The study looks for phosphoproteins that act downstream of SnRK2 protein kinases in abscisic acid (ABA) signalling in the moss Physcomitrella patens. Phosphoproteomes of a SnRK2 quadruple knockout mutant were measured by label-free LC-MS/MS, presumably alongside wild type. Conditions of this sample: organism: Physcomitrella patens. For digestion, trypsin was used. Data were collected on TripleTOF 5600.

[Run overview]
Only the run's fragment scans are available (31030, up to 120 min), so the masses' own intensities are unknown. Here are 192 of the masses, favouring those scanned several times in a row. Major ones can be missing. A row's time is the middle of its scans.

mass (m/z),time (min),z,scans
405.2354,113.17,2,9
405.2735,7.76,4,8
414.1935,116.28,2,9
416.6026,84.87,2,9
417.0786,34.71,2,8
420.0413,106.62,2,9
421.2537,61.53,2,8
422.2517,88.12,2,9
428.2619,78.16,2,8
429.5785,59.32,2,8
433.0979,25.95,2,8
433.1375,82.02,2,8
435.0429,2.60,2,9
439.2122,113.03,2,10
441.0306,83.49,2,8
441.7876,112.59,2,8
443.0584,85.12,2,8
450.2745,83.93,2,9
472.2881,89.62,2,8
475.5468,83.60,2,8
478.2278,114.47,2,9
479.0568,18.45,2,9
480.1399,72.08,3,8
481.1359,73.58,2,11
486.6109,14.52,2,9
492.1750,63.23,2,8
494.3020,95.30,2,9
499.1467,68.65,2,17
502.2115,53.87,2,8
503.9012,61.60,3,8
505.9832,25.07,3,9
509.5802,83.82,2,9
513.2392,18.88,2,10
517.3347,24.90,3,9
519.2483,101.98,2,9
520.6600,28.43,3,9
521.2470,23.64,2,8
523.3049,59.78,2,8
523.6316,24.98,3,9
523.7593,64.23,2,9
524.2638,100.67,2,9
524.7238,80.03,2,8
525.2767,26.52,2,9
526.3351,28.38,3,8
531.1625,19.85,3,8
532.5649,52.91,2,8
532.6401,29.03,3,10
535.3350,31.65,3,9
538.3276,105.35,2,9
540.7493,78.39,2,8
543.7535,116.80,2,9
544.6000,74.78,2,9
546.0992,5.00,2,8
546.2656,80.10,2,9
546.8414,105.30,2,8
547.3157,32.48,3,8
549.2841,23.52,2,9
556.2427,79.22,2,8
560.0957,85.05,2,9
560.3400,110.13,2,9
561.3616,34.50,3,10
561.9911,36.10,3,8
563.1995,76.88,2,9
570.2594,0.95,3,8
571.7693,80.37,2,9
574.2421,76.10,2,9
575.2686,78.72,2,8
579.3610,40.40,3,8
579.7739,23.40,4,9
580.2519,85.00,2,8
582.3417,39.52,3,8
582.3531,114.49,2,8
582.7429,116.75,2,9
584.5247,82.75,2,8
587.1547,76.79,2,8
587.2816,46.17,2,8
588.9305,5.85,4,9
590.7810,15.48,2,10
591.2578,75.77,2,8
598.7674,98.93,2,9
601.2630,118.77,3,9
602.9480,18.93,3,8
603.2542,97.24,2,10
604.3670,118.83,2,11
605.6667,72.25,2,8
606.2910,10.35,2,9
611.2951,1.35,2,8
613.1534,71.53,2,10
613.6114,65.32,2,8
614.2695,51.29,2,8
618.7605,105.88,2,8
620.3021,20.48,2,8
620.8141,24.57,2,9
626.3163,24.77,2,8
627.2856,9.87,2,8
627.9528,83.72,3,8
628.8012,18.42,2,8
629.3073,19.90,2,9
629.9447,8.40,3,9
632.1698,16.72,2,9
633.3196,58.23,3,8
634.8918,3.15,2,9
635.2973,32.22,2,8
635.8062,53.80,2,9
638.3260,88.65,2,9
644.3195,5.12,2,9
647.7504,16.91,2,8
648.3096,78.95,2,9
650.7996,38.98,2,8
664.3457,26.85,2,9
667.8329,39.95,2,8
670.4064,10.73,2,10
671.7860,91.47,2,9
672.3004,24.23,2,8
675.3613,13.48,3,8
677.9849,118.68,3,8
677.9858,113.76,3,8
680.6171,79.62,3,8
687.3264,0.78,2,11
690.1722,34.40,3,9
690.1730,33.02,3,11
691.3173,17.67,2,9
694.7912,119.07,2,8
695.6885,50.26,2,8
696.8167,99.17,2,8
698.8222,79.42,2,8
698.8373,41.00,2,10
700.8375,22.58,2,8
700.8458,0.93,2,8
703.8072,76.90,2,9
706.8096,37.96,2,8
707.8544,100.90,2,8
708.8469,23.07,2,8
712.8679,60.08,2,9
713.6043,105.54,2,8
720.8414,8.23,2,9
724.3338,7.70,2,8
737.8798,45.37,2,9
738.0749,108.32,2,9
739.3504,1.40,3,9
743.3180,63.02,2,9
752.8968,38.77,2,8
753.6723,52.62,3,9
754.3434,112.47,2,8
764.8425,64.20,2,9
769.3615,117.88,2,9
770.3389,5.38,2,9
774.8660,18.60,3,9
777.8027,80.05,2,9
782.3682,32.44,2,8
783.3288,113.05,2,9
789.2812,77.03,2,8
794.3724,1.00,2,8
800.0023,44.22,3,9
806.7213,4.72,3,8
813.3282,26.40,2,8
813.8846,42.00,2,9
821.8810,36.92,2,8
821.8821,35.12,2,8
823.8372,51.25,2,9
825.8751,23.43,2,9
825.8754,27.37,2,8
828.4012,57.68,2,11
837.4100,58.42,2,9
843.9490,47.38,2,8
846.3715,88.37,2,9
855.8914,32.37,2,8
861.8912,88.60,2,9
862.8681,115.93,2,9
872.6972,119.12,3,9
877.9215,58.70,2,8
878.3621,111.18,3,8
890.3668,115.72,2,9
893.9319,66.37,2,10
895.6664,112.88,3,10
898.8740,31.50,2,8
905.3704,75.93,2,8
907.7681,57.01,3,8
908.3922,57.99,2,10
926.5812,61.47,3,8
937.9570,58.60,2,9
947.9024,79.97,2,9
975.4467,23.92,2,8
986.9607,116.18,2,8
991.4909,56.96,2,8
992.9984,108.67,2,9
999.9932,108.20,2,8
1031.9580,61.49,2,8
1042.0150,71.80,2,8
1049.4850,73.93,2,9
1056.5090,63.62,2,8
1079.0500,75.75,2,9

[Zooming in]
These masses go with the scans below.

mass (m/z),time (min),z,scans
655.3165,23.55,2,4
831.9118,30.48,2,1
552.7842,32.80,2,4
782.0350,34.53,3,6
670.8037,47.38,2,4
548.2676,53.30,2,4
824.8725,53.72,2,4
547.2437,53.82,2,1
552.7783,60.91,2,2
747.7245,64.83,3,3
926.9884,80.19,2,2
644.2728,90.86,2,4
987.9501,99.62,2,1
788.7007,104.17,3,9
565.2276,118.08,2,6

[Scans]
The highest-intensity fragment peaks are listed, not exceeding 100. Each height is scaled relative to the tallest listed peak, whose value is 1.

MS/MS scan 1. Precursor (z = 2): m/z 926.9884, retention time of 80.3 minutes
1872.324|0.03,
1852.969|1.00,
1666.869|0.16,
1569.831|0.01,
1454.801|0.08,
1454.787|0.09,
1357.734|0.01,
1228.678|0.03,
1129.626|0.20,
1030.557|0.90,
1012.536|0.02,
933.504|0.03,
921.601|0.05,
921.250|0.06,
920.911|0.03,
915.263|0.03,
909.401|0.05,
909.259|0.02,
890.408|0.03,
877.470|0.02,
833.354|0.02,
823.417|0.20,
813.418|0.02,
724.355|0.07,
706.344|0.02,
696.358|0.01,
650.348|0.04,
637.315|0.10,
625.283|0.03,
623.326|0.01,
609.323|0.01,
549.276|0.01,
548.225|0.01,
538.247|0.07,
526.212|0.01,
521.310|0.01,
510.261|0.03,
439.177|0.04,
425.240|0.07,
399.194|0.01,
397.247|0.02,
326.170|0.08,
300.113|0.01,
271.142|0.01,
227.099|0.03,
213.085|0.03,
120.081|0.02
Possible identities:
  VSPDPEVVPPNVLEYAK	0.98
Peaks accounted for:
parent 1852.969
y9 1030.557
y10 1129.626
b8 823.417
y15 1666.869
internal PDPEVV 637.315
y13 1454.787
internal PEV 326.170
b7 724.355
internal PEVV 425.240
internal PPNVLE 650.348
y8 933.504
y4 510.261
internal PD 213.085
y11 1228.678
b6 625.283
b7-H2O 706.344
y9-H2O 1012.536
internal PPNVL 521.310
b4 399.194
a7 696.358
y12 1357.734
y14 1569.831

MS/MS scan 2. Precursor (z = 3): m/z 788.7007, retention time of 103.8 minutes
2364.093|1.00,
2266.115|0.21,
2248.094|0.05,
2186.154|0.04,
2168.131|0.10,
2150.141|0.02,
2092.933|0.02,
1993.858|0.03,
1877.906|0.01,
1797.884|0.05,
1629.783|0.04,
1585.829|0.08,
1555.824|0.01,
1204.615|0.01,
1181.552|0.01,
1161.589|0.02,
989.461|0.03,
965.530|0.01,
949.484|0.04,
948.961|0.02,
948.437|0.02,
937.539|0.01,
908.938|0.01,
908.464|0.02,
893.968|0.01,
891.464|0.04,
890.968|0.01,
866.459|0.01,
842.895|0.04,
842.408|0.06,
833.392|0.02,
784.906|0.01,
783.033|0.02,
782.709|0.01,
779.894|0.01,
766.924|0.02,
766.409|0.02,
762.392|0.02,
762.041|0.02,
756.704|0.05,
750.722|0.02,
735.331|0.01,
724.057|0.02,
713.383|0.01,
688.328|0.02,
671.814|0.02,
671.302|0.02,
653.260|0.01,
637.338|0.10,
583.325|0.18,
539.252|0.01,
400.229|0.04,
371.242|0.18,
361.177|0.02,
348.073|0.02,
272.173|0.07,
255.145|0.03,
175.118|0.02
Possible identities:
  VGSRPGT[Phospho]PGGVSSRPQT[Phospho]PDVPR	0.45
  VGS[Phospho]RPGTPGGVSSRPQT[Phospho]PDVPR	0.40
  something unlisted	0.15
The peaks do not settle the modification site.
Peaks accounted for, assuming the first:
parent 2364.093
y5 583.325
y3 371.242
b7-H3PO4 637.338
y2 272.173
b17-H3PO4²⁺ 842.408
b4 400.229
y8-H3PO4 891.464
y15 1629.783
b19 1993.858
y2-NH3 255.145
y8 989.461
y15-H3PO4²⁺ 766.409
b14²⁺ 688.328
y1 175.118
b19-H3PO4²⁺ 948.437
b20 2092.933
parent-NH3³⁺ 783.033
b7 735.331
parent-H2O³⁺ 782.709

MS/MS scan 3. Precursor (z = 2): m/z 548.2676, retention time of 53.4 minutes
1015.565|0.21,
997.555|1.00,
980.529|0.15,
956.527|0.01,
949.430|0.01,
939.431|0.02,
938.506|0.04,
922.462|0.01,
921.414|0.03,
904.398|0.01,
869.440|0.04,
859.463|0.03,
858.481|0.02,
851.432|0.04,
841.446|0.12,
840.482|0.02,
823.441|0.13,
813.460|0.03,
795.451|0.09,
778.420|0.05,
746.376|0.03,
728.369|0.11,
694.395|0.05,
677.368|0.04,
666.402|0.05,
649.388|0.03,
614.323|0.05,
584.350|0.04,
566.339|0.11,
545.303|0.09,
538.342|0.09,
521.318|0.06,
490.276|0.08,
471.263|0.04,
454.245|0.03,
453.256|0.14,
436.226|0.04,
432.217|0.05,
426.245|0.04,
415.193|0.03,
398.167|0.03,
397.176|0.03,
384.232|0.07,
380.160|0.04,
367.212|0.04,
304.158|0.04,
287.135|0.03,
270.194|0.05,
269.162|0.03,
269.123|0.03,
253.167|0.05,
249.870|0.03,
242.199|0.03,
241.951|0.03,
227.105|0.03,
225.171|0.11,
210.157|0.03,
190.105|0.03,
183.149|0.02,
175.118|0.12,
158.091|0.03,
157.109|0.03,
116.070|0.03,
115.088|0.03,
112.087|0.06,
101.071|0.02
Possible identities:
  RLNS[Phospho]IQER	0.99
Peaks accounted for:
b4-H3PO4 453.256
b7-H3PO4 823.441
y7-H3PO4 841.446
y1 175.118
y6-H3PO4 728.369
b5-H3PO4 566.339
y4 545.303
b3 384.232
Imm-R-NH3 112.087
b2 270.194
b6-H3PO4 694.395
y3 432.217
b2-NH3 253.167
y5-H3PO4 614.323
y2 304.158
b3-NH3 367.212
y1-H2O 157.109
a2 242.199
b7 921.414
y3-NH3 415.193
y2-NH3 287.135
y1-NH3 158.091
Imm-Q 101.071
y7 939.431
b7-NH3 904.398

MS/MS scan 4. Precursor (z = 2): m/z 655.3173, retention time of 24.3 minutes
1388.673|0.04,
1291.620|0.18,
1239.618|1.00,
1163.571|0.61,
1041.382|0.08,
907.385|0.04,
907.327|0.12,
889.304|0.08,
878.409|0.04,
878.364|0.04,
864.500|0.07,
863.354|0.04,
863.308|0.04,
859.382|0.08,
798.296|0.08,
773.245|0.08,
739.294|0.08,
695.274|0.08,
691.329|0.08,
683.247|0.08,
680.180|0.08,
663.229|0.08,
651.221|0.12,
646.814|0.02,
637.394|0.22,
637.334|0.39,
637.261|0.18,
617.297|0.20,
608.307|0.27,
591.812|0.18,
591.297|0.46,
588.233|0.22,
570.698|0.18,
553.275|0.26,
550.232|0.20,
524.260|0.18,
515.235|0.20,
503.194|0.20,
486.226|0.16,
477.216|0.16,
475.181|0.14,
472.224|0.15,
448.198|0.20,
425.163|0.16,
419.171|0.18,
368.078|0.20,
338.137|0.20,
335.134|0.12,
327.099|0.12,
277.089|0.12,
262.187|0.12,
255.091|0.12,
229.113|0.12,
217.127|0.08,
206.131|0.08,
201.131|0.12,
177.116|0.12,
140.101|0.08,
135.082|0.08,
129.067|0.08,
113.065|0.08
Possible identities: none found

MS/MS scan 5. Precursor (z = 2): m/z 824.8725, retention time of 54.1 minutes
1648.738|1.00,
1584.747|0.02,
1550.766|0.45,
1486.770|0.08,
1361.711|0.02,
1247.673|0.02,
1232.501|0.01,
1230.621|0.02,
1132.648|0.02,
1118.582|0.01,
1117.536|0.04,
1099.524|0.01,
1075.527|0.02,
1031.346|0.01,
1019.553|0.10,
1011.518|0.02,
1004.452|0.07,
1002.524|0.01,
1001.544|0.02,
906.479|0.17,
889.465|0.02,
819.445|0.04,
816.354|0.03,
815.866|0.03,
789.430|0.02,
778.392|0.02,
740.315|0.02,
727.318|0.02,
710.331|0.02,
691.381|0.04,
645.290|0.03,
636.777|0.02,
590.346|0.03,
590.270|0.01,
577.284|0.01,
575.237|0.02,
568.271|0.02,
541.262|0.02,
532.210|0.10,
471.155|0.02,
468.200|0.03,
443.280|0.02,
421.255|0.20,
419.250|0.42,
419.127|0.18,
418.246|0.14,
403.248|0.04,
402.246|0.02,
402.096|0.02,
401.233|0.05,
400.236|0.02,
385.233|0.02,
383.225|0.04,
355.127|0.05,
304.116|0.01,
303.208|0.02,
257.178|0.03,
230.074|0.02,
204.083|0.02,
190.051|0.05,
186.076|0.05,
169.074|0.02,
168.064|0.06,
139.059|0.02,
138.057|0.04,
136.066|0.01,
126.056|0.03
Possible identities:
  [Acetyl]-M[Oxidation]NDLLSQTFS[Phospho]ARK	0.95
  [Acetyl]-M[Oxidation]NDLLSQT[Phospho]FSARK	0.05
The peaks do not settle the modification site.
Peaks accounted for, assuming the first:
parent 1648.738
b3 419.127
y8-H3PO4 906.479
y9-H3PO4 1019.553
b4 532.210
y8 1004.452
b1 190.051
b3-CH4SO 355.127
y6-H3PO4 691.381
y7-H3PO4 819.445
y9 1117.536
parent-NH3²⁺ 816.354
y5-H3PO4 590.346
b5 645.290
parent-H2O²⁺ 815.866
y2 303.208
y12-H3PO4 1361.711
b3-NH3 402.096
y11-H3PO4 1247.673
y4-H3PO4 443.280
y10-H3PO4 1132.648
y10 1230.621
y9-H2O 1099.524

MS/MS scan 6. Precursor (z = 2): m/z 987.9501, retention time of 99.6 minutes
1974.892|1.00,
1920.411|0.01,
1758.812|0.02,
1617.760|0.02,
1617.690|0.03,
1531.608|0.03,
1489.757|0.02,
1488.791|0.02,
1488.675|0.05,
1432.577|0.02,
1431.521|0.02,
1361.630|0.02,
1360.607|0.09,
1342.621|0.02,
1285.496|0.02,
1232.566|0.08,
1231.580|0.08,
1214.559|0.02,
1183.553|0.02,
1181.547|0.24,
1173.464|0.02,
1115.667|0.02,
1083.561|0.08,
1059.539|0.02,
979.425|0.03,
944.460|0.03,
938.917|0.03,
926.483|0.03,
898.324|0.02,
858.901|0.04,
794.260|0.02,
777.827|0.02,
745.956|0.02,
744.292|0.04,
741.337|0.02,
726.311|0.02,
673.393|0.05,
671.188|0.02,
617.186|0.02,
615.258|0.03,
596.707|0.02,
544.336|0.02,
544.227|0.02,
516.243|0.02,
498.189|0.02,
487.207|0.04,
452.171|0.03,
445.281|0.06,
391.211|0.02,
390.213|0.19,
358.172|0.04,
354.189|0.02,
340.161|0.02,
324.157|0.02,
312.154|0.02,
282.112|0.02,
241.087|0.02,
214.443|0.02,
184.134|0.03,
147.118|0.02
Possible identities:
  NGSVEGAEGDEQEEVQVAK	0.99
Peaks accounted for:
parent 1974.892
y12 1360.607
y11 1231.580
y4 445.281
y14 1488.675
y6 673.393
b5 487.207
b4 358.172
y16²⁺ 858.901
parent-NH3²⁺ 979.425
y9 1059.539
b4-H2O 340.161
a6 516.243
b6 544.227
y5 544.336
b8-H2O 726.311
b12 1173.464
y11-NH3 1214.559
b13-NH3 1285.496
y12-H2O 1342.621

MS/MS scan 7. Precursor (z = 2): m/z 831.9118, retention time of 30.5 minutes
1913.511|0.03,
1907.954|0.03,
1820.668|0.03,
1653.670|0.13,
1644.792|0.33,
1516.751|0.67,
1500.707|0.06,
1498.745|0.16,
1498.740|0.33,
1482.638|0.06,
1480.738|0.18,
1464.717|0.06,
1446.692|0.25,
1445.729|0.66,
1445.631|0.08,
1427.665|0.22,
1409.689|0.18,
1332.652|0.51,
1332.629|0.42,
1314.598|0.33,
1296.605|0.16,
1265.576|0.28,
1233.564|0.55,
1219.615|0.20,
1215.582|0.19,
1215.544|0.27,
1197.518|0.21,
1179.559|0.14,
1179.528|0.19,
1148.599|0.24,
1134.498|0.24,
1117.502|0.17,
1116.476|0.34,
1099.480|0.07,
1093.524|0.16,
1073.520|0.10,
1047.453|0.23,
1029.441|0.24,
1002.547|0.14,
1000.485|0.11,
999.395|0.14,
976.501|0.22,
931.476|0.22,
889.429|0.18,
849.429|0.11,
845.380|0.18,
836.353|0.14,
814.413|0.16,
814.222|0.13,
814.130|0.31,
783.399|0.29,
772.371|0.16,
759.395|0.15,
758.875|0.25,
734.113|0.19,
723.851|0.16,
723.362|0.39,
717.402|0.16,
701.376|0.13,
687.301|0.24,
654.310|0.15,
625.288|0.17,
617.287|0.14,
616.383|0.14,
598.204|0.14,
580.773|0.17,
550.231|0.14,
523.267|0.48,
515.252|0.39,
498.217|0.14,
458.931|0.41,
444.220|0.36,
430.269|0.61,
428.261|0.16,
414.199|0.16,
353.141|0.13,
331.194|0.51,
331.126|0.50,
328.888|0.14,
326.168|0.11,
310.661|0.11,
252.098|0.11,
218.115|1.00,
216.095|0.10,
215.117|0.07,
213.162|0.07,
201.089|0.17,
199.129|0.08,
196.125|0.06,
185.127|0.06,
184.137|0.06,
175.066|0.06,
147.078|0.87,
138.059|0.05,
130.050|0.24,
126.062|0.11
Possible identities:
  TNDLAGDGTTTSVVLAQ	0.99
Peaks accounted for:
y2 218.115
y1 147.078
b16 1516.751
b15 1445.729
y4 430.269
b13 1233.564
y3 331.194
b3 331.126
b14 1332.629
b5 515.252
b12-H2O 1116.476
b16-H2O 1498.740
b14-H2O 1314.598
b13-H2O 1215.544
b11-H2O 1029.441
b12 1134.498
y1-NH3 130.050
b7 687.301
y12 1148.599
b11 1047.453
y13 1219.615
b9 845.380
y2-NH3 201.089
internal NDLA 414.199
y7 717.402
b5-NH3 498.217
b2 216.095
internal VL 213.162

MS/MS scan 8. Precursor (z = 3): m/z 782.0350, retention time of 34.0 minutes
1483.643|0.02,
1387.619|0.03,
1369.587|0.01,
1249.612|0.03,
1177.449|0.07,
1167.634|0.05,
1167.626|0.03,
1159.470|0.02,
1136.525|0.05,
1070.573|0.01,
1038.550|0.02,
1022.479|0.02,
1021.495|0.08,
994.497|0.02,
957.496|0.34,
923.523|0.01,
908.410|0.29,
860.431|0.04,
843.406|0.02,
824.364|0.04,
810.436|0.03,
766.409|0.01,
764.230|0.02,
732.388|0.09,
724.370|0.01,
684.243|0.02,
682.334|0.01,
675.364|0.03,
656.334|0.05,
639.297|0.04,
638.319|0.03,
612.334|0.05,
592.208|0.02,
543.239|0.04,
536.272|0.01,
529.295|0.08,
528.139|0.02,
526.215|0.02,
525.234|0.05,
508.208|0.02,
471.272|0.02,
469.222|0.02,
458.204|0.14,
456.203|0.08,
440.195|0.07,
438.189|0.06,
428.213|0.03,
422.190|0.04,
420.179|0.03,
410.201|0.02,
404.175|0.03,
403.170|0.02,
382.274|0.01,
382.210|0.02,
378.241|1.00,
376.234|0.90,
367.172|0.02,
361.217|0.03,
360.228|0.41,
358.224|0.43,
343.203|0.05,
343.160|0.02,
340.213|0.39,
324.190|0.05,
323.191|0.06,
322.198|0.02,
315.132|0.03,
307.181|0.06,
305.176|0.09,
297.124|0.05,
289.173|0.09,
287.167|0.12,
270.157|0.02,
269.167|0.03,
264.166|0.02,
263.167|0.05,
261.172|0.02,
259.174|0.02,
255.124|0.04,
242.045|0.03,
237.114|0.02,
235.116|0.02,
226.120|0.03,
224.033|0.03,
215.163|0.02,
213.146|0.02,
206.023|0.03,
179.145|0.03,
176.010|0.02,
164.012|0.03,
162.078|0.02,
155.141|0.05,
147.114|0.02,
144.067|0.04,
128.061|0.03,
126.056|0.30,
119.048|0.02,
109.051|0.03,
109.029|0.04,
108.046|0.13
Possible identities:
  FSPHTNS[Phospho]APSAPLPQGGFGAPAR	0.50
  FSPHTNSAPS[Phospho]APLPQGGFGAPAR	0.35
  FSPHT[Phospho]NSAPSAPLPQGGFGAPAR	0.05
The peaks do not settle the modification site.
Peaks accounted for, assuming the first:
y10 957.496
y8 732.388
b11 1177.449
y3 343.203
y9 860.431
b8-H3PO4 824.364
b13 1387.619
y7 675.364
y12 1167.626
b11-H2O 1159.470
y5 471.272
y9-NH3 843.406
b4²⁺ 235.116
b4 469.222
y11 1070.573
b13-H2O 1369.587

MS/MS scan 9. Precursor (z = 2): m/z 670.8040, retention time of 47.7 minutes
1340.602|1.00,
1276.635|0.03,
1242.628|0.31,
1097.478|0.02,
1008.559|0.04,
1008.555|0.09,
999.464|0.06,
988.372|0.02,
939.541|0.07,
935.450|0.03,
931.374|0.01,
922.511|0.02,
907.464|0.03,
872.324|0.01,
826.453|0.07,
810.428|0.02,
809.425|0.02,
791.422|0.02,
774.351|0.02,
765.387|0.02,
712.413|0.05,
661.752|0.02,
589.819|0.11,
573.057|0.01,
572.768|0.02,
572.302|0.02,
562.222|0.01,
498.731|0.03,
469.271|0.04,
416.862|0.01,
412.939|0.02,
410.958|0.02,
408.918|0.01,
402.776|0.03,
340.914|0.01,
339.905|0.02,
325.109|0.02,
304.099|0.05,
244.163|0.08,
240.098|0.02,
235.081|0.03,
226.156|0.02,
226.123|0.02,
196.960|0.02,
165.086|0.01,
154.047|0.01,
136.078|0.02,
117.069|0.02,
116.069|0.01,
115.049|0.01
Possible identities:
  S[Phospho]M[Oxidation]SLNSRPQPK	0.65
  SM[Oxidation]S[Phospho]LNSRPQPK	0.35
The peaks do not settle the modification site.
Peaks accounted for, assuming the first:
parent 1340.602
y2 244.163
y8 939.541
y7 826.453
b9-H3PO4 999.464
y6 712.413
b3-H3PO4 304.099
y9-H2O 1008.559
y4 469.271
b7-H3PO4 774.351
y8-NH3 922.511
y7-NH3 809.425
b7 872.324

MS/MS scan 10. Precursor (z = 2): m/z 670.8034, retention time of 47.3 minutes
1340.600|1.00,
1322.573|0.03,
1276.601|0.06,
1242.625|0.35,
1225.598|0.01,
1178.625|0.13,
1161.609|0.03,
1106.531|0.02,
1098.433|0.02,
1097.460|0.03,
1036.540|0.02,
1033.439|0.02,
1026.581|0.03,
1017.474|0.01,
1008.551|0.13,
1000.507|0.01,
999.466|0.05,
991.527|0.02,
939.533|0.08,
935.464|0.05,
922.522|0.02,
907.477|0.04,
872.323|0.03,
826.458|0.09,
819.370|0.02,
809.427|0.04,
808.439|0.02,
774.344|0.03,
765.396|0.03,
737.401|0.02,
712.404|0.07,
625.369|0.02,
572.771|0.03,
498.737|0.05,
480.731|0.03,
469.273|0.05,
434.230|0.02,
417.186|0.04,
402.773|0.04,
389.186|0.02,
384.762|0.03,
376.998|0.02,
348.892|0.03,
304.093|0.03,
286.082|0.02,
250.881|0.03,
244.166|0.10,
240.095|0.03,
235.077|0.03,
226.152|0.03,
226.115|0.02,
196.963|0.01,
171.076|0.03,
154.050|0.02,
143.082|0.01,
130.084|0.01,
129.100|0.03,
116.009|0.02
Possible identities:
  SM[Oxidation]S[Phospho]LNSRPQPK	0.95
Peaks accounted for:
parent 1340.600
y9-H3PO4 1008.551
y2 244.166
y7 826.458
y8 939.533
y6 712.404
y4 469.273
b9-H3PO4 999.466
y7-NH3 809.427
b4-H3PO4 417.186
b7 872.323
y2-H2O 226.152
b7-H3PO4 774.344
b3-H3PO4 304.093
b2-CH4SO 171.076
b2 235.077
b9 1097.460
y1-H2O 129.100
y5 625.369
y7-H2O 808.439
y8-NH3 922.522
b9-CH4SO 1033.439
y9 1106.531
y1-NH3 130.084

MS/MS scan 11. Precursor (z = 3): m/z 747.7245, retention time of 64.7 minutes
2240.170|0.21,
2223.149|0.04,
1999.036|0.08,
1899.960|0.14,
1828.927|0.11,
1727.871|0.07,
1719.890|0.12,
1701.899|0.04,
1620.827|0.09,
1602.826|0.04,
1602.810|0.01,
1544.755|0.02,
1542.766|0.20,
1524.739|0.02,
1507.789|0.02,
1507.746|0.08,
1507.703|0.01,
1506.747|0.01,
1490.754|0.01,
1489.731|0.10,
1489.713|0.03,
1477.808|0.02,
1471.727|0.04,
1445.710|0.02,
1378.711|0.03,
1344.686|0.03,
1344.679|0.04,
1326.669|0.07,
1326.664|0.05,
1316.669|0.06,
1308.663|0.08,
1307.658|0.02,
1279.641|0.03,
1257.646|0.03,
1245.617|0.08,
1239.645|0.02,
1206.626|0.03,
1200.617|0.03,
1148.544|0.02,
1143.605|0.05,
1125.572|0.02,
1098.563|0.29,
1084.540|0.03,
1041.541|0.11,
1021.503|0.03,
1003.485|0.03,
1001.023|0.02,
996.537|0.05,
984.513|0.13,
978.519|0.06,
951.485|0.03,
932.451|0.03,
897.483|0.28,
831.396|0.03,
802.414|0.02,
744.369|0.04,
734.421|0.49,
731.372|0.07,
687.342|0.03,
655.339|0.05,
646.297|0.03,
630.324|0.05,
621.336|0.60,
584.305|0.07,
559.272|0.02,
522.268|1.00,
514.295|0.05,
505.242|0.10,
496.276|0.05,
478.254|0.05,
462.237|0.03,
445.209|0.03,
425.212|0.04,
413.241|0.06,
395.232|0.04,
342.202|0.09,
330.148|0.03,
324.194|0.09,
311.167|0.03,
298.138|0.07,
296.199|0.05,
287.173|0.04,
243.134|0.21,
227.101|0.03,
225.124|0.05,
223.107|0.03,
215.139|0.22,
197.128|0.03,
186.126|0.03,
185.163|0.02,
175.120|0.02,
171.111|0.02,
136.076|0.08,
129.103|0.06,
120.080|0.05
Possible identities:
  ELVATGKPEAFGGSYLVPSYR	0.99
Peaks accounted for:
y4 522.268
y5 621.336
y6 734.421
y10 1098.563
y7 897.483
a2 215.139
b2 243.134
y14 1542.766
y18 1899.960
y8 984.513
b17 1719.890
y9 1041.541
y17 1828.927
b15-H2O 1489.731
y4-NH3 505.242
b3-H2O 324.194
b16 1620.827
b3 342.202
y19 1999.036
Imm-Y 136.076
b15 1507.746
y11 1245.617
b14-H2O 1326.669
internal PEA 298.138
y16 1727.871
b4 413.241
y12 1316.669
b10-H2O 978.519
b5 514.295
b5-H2O 496.276
b11 1143.605
Imm-F 120.080
b10 996.537
b2-H2O 225.124
b17-H2O 1701.899
b4-H2O 395.232
y3 425.212
b14 1344.679
internal TGK 287.173
internal VP 197.128
b12 1200.617
internal PE 227.101
y5²⁺ 311.167
b13 1257.646
internal PEAF 445.209
b13-H2O 1239.645
y1 175.120
y13 1445.710
b16-NH3²⁺ 802.414
y14-H2O 1524.739
internal VA 171.111
b16-H2O 1602.810

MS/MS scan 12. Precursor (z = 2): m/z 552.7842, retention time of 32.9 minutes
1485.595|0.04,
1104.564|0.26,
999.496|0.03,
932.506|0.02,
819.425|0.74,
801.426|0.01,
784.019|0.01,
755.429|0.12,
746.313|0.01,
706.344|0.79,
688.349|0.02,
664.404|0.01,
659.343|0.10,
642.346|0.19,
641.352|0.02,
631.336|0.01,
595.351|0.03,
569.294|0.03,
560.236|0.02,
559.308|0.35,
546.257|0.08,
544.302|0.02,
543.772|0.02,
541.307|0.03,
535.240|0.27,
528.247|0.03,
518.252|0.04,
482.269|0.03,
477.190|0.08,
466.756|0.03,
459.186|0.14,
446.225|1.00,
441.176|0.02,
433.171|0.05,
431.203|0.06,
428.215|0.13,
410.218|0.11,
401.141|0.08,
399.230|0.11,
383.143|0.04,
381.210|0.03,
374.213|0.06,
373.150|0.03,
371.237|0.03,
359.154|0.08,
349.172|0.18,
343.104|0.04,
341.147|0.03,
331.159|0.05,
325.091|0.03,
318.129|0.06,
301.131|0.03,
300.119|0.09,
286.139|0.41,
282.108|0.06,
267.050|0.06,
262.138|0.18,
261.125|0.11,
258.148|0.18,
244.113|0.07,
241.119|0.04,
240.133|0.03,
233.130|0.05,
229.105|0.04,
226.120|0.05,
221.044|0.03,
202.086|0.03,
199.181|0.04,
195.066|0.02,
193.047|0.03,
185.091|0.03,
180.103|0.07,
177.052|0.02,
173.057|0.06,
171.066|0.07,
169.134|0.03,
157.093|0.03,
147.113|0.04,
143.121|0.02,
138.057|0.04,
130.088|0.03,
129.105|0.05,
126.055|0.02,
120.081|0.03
Possible identities:
  DGLIM[Oxidation]LPSDK	0.99
Peaks accounted for:
y4 446.225
y6 706.344
y7 819.425
b3 286.139
y5 559.308
parent 1104.564
y6-CH4SO 642.346
y3 349.172
a3 258.148
y2 262.138
y4-H2O 428.215
y7-CH4SO 755.429
y7²⁺ 410.218
internal IM[Oxidation] 261.125
b4 399.230
b6 659.343
internal PSD 300.119
b5 546.257
internal LIM[Oxidation] 374.213
b2 173.057
internal PSD-H2O 282.108
y3-H2O 331.159
internal IM[Oxidation]-CO 233.130
y1 147.113
b5-H2O 528.247
y8²⁺ 466.756
y1-NH3 130.088
internal PS 185.091
b4-H2O 381.210
y8 932.506
parent-H2O²⁺ 543.772
y7-H2O 801.426

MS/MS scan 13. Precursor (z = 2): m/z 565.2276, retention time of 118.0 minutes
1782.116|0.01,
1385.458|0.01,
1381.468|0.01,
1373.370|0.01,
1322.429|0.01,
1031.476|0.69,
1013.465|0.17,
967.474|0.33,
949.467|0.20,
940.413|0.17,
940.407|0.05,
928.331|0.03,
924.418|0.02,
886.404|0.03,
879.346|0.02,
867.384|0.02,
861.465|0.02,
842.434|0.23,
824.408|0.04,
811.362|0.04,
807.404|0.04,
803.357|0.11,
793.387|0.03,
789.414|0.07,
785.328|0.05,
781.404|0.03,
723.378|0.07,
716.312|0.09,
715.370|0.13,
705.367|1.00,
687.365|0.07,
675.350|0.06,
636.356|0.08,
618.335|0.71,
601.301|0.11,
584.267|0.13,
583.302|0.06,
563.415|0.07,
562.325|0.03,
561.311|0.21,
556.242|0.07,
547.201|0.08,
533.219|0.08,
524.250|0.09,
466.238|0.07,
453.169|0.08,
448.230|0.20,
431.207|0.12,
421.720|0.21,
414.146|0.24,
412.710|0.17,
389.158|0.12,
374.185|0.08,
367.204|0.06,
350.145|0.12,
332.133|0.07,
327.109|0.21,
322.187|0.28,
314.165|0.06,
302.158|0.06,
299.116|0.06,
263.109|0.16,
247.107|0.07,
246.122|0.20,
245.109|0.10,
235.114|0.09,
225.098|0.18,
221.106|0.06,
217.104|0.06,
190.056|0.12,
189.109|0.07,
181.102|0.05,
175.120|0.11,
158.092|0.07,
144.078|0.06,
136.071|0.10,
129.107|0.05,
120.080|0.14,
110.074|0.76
Possible identities:
  [Acetyl]-M[Oxidation]HSGLGS[Phospho]FR	0.99
Peaks accounted for:
y7-H3PO4 705.367
Imm-H 110.074
y6-H3PO4 618.335
y2 322.187
b3 414.146
y8-H3PO4 842.434
y8-H3PO4²⁺ 421.720
y5-H3PO4 561.311
b2 327.109
y4-H3PO4 448.230
internal HS 225.098
Imm-F 120.080
b1 190.056
y6-NH3²⁺ 350.145
y1 175.120
y7 803.357
y6 716.312
y1-NH3 158.092
a2 299.116
y7-H2O 785.328
y8 940.407

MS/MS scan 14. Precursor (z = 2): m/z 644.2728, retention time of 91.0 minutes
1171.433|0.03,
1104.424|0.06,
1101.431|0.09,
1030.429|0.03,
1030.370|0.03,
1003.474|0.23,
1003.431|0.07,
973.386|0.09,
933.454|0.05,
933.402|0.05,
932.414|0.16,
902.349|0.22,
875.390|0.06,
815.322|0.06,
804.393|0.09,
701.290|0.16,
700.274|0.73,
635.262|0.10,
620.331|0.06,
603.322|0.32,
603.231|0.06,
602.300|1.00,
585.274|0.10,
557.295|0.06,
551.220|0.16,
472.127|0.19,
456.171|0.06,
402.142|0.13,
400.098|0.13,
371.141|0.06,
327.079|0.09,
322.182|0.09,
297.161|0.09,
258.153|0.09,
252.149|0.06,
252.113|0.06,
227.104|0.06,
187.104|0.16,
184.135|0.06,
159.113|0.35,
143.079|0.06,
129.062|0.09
Possible identities:
  SVAGASDPGGS[Phospho]FR	0.99
Peaks accounted for:
y6-H3PO4 602.300
y6 700.274
a2 159.113
y11-H3PO4 1003.474
y8 902.349
y11²⁺ 551.220
b2 187.104
y10-H3PO4 932.414
parent-H2O²⁺ 635.262
b4-H2O 297.161
y2 322.182
y9 973.386
y11 1101.431
y5 603.231
y7 815.322
y9-H3PO4 875.390

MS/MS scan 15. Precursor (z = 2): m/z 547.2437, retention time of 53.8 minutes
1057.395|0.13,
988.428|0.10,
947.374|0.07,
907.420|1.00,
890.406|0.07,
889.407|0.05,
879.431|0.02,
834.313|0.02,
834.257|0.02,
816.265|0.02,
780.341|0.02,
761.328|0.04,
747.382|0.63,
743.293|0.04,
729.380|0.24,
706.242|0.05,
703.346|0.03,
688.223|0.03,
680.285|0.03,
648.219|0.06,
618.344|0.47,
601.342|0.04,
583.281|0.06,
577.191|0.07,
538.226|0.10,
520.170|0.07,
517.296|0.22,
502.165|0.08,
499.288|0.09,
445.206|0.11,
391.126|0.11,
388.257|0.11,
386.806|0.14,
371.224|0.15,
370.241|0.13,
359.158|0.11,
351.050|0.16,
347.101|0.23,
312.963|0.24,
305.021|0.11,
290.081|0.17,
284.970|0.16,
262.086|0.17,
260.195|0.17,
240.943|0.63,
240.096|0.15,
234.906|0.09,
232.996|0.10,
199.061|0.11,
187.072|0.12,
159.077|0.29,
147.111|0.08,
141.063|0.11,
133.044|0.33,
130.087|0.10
Possible identities:
  DAC[Carbamidomethyl]ETEQLK	0.99
Peaks accounted for:
y7 907.420
y6 747.382
y5 618.344
Imm-C(cam) 133.044
a2 159.077
y6-H2O 729.380
b3 347.101
y4 517.296
internal C[Carbamidomethyl]E-CO 262.086
internal C[Carbamidomethyl]E 290.081
y2 260.195
y3-NH3 371.224
y3-H2O 370.241
b2 187.072
internal C[Carbamidomethyl]ET 391.126
internal TEQ 359.158
y3 388.257
y7-H2O²⁺ 445.206
y1-NH3 130.087
y4-H2O 499.288
y1 147.111
y7-NH3 890.406
b5 577.191
internal C[Carbamidomethyl]ETE 520.170
b8 947.374
b6 706.242
y7-H2O 889.407
b6-H2O 688.223

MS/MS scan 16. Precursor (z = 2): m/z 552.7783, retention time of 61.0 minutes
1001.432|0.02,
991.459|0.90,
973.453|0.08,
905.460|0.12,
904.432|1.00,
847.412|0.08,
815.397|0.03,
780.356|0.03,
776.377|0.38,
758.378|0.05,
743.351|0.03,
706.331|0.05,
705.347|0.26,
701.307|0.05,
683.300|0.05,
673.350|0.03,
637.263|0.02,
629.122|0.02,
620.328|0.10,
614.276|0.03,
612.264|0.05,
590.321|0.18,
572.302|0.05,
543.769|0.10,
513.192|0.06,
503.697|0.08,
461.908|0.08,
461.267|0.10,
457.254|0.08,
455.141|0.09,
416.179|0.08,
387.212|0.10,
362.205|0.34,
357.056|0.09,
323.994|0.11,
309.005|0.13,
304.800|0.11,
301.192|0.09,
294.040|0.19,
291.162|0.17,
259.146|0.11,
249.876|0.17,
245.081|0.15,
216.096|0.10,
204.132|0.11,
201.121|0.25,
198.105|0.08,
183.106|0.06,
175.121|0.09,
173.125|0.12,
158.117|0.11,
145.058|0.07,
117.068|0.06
Possible identities:
  ISGAADEVASGK	0.99
Peaks accounted for:
y10 904.432
y11 991.459
y8 776.377
y4 362.205
y7 705.347
b2 201.121
y6 590.321
y3 291.162
a2 173.125
y2 204.132
parent-H2O²⁺ 543.769
y5 461.267
internal SGA 216.096
y9 847.412
y11-H2O 973.453
internal SG 145.058
y6-H2O 572.302
y8-H2O 758.378
b8 743.351

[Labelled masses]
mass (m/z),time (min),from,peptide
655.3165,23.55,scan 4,no label
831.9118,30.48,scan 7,TNDLAGDGTTTSVVLAQ
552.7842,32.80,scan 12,DGLIM[Oxidation]LPSDK
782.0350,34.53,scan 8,FSPHTNS[Phospho]APSAPLPQGGFGAPAR (site uncertain)
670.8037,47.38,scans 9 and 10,SM[Oxidation]S[Phospho]LNSRPQPK
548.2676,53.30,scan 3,RLNS[Phospho]IQER
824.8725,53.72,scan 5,[Acetyl]-M[Oxidation]NDLLSQTFS[Phospho]ARK (site uncertain)
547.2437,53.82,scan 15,DAC[Carbamidomethyl]ETEQLK
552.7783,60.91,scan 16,ISGAADEVASGK
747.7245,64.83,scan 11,ELVATGKPEAFGGSYLVPSYR
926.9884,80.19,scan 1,VSPDPEVVPPNVLEYAK
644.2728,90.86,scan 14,SVAGASDPGGS[Phospho]FR
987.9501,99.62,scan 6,NGSVEGAEGDEQEEVQVAK
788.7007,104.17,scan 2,VGSRPGT[Phospho]PGGVSSRPQT[Phospho]PDVPR (site uncertain)
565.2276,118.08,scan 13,[Acetyl]-M[Oxidation]HSGLGS[Phospho]FR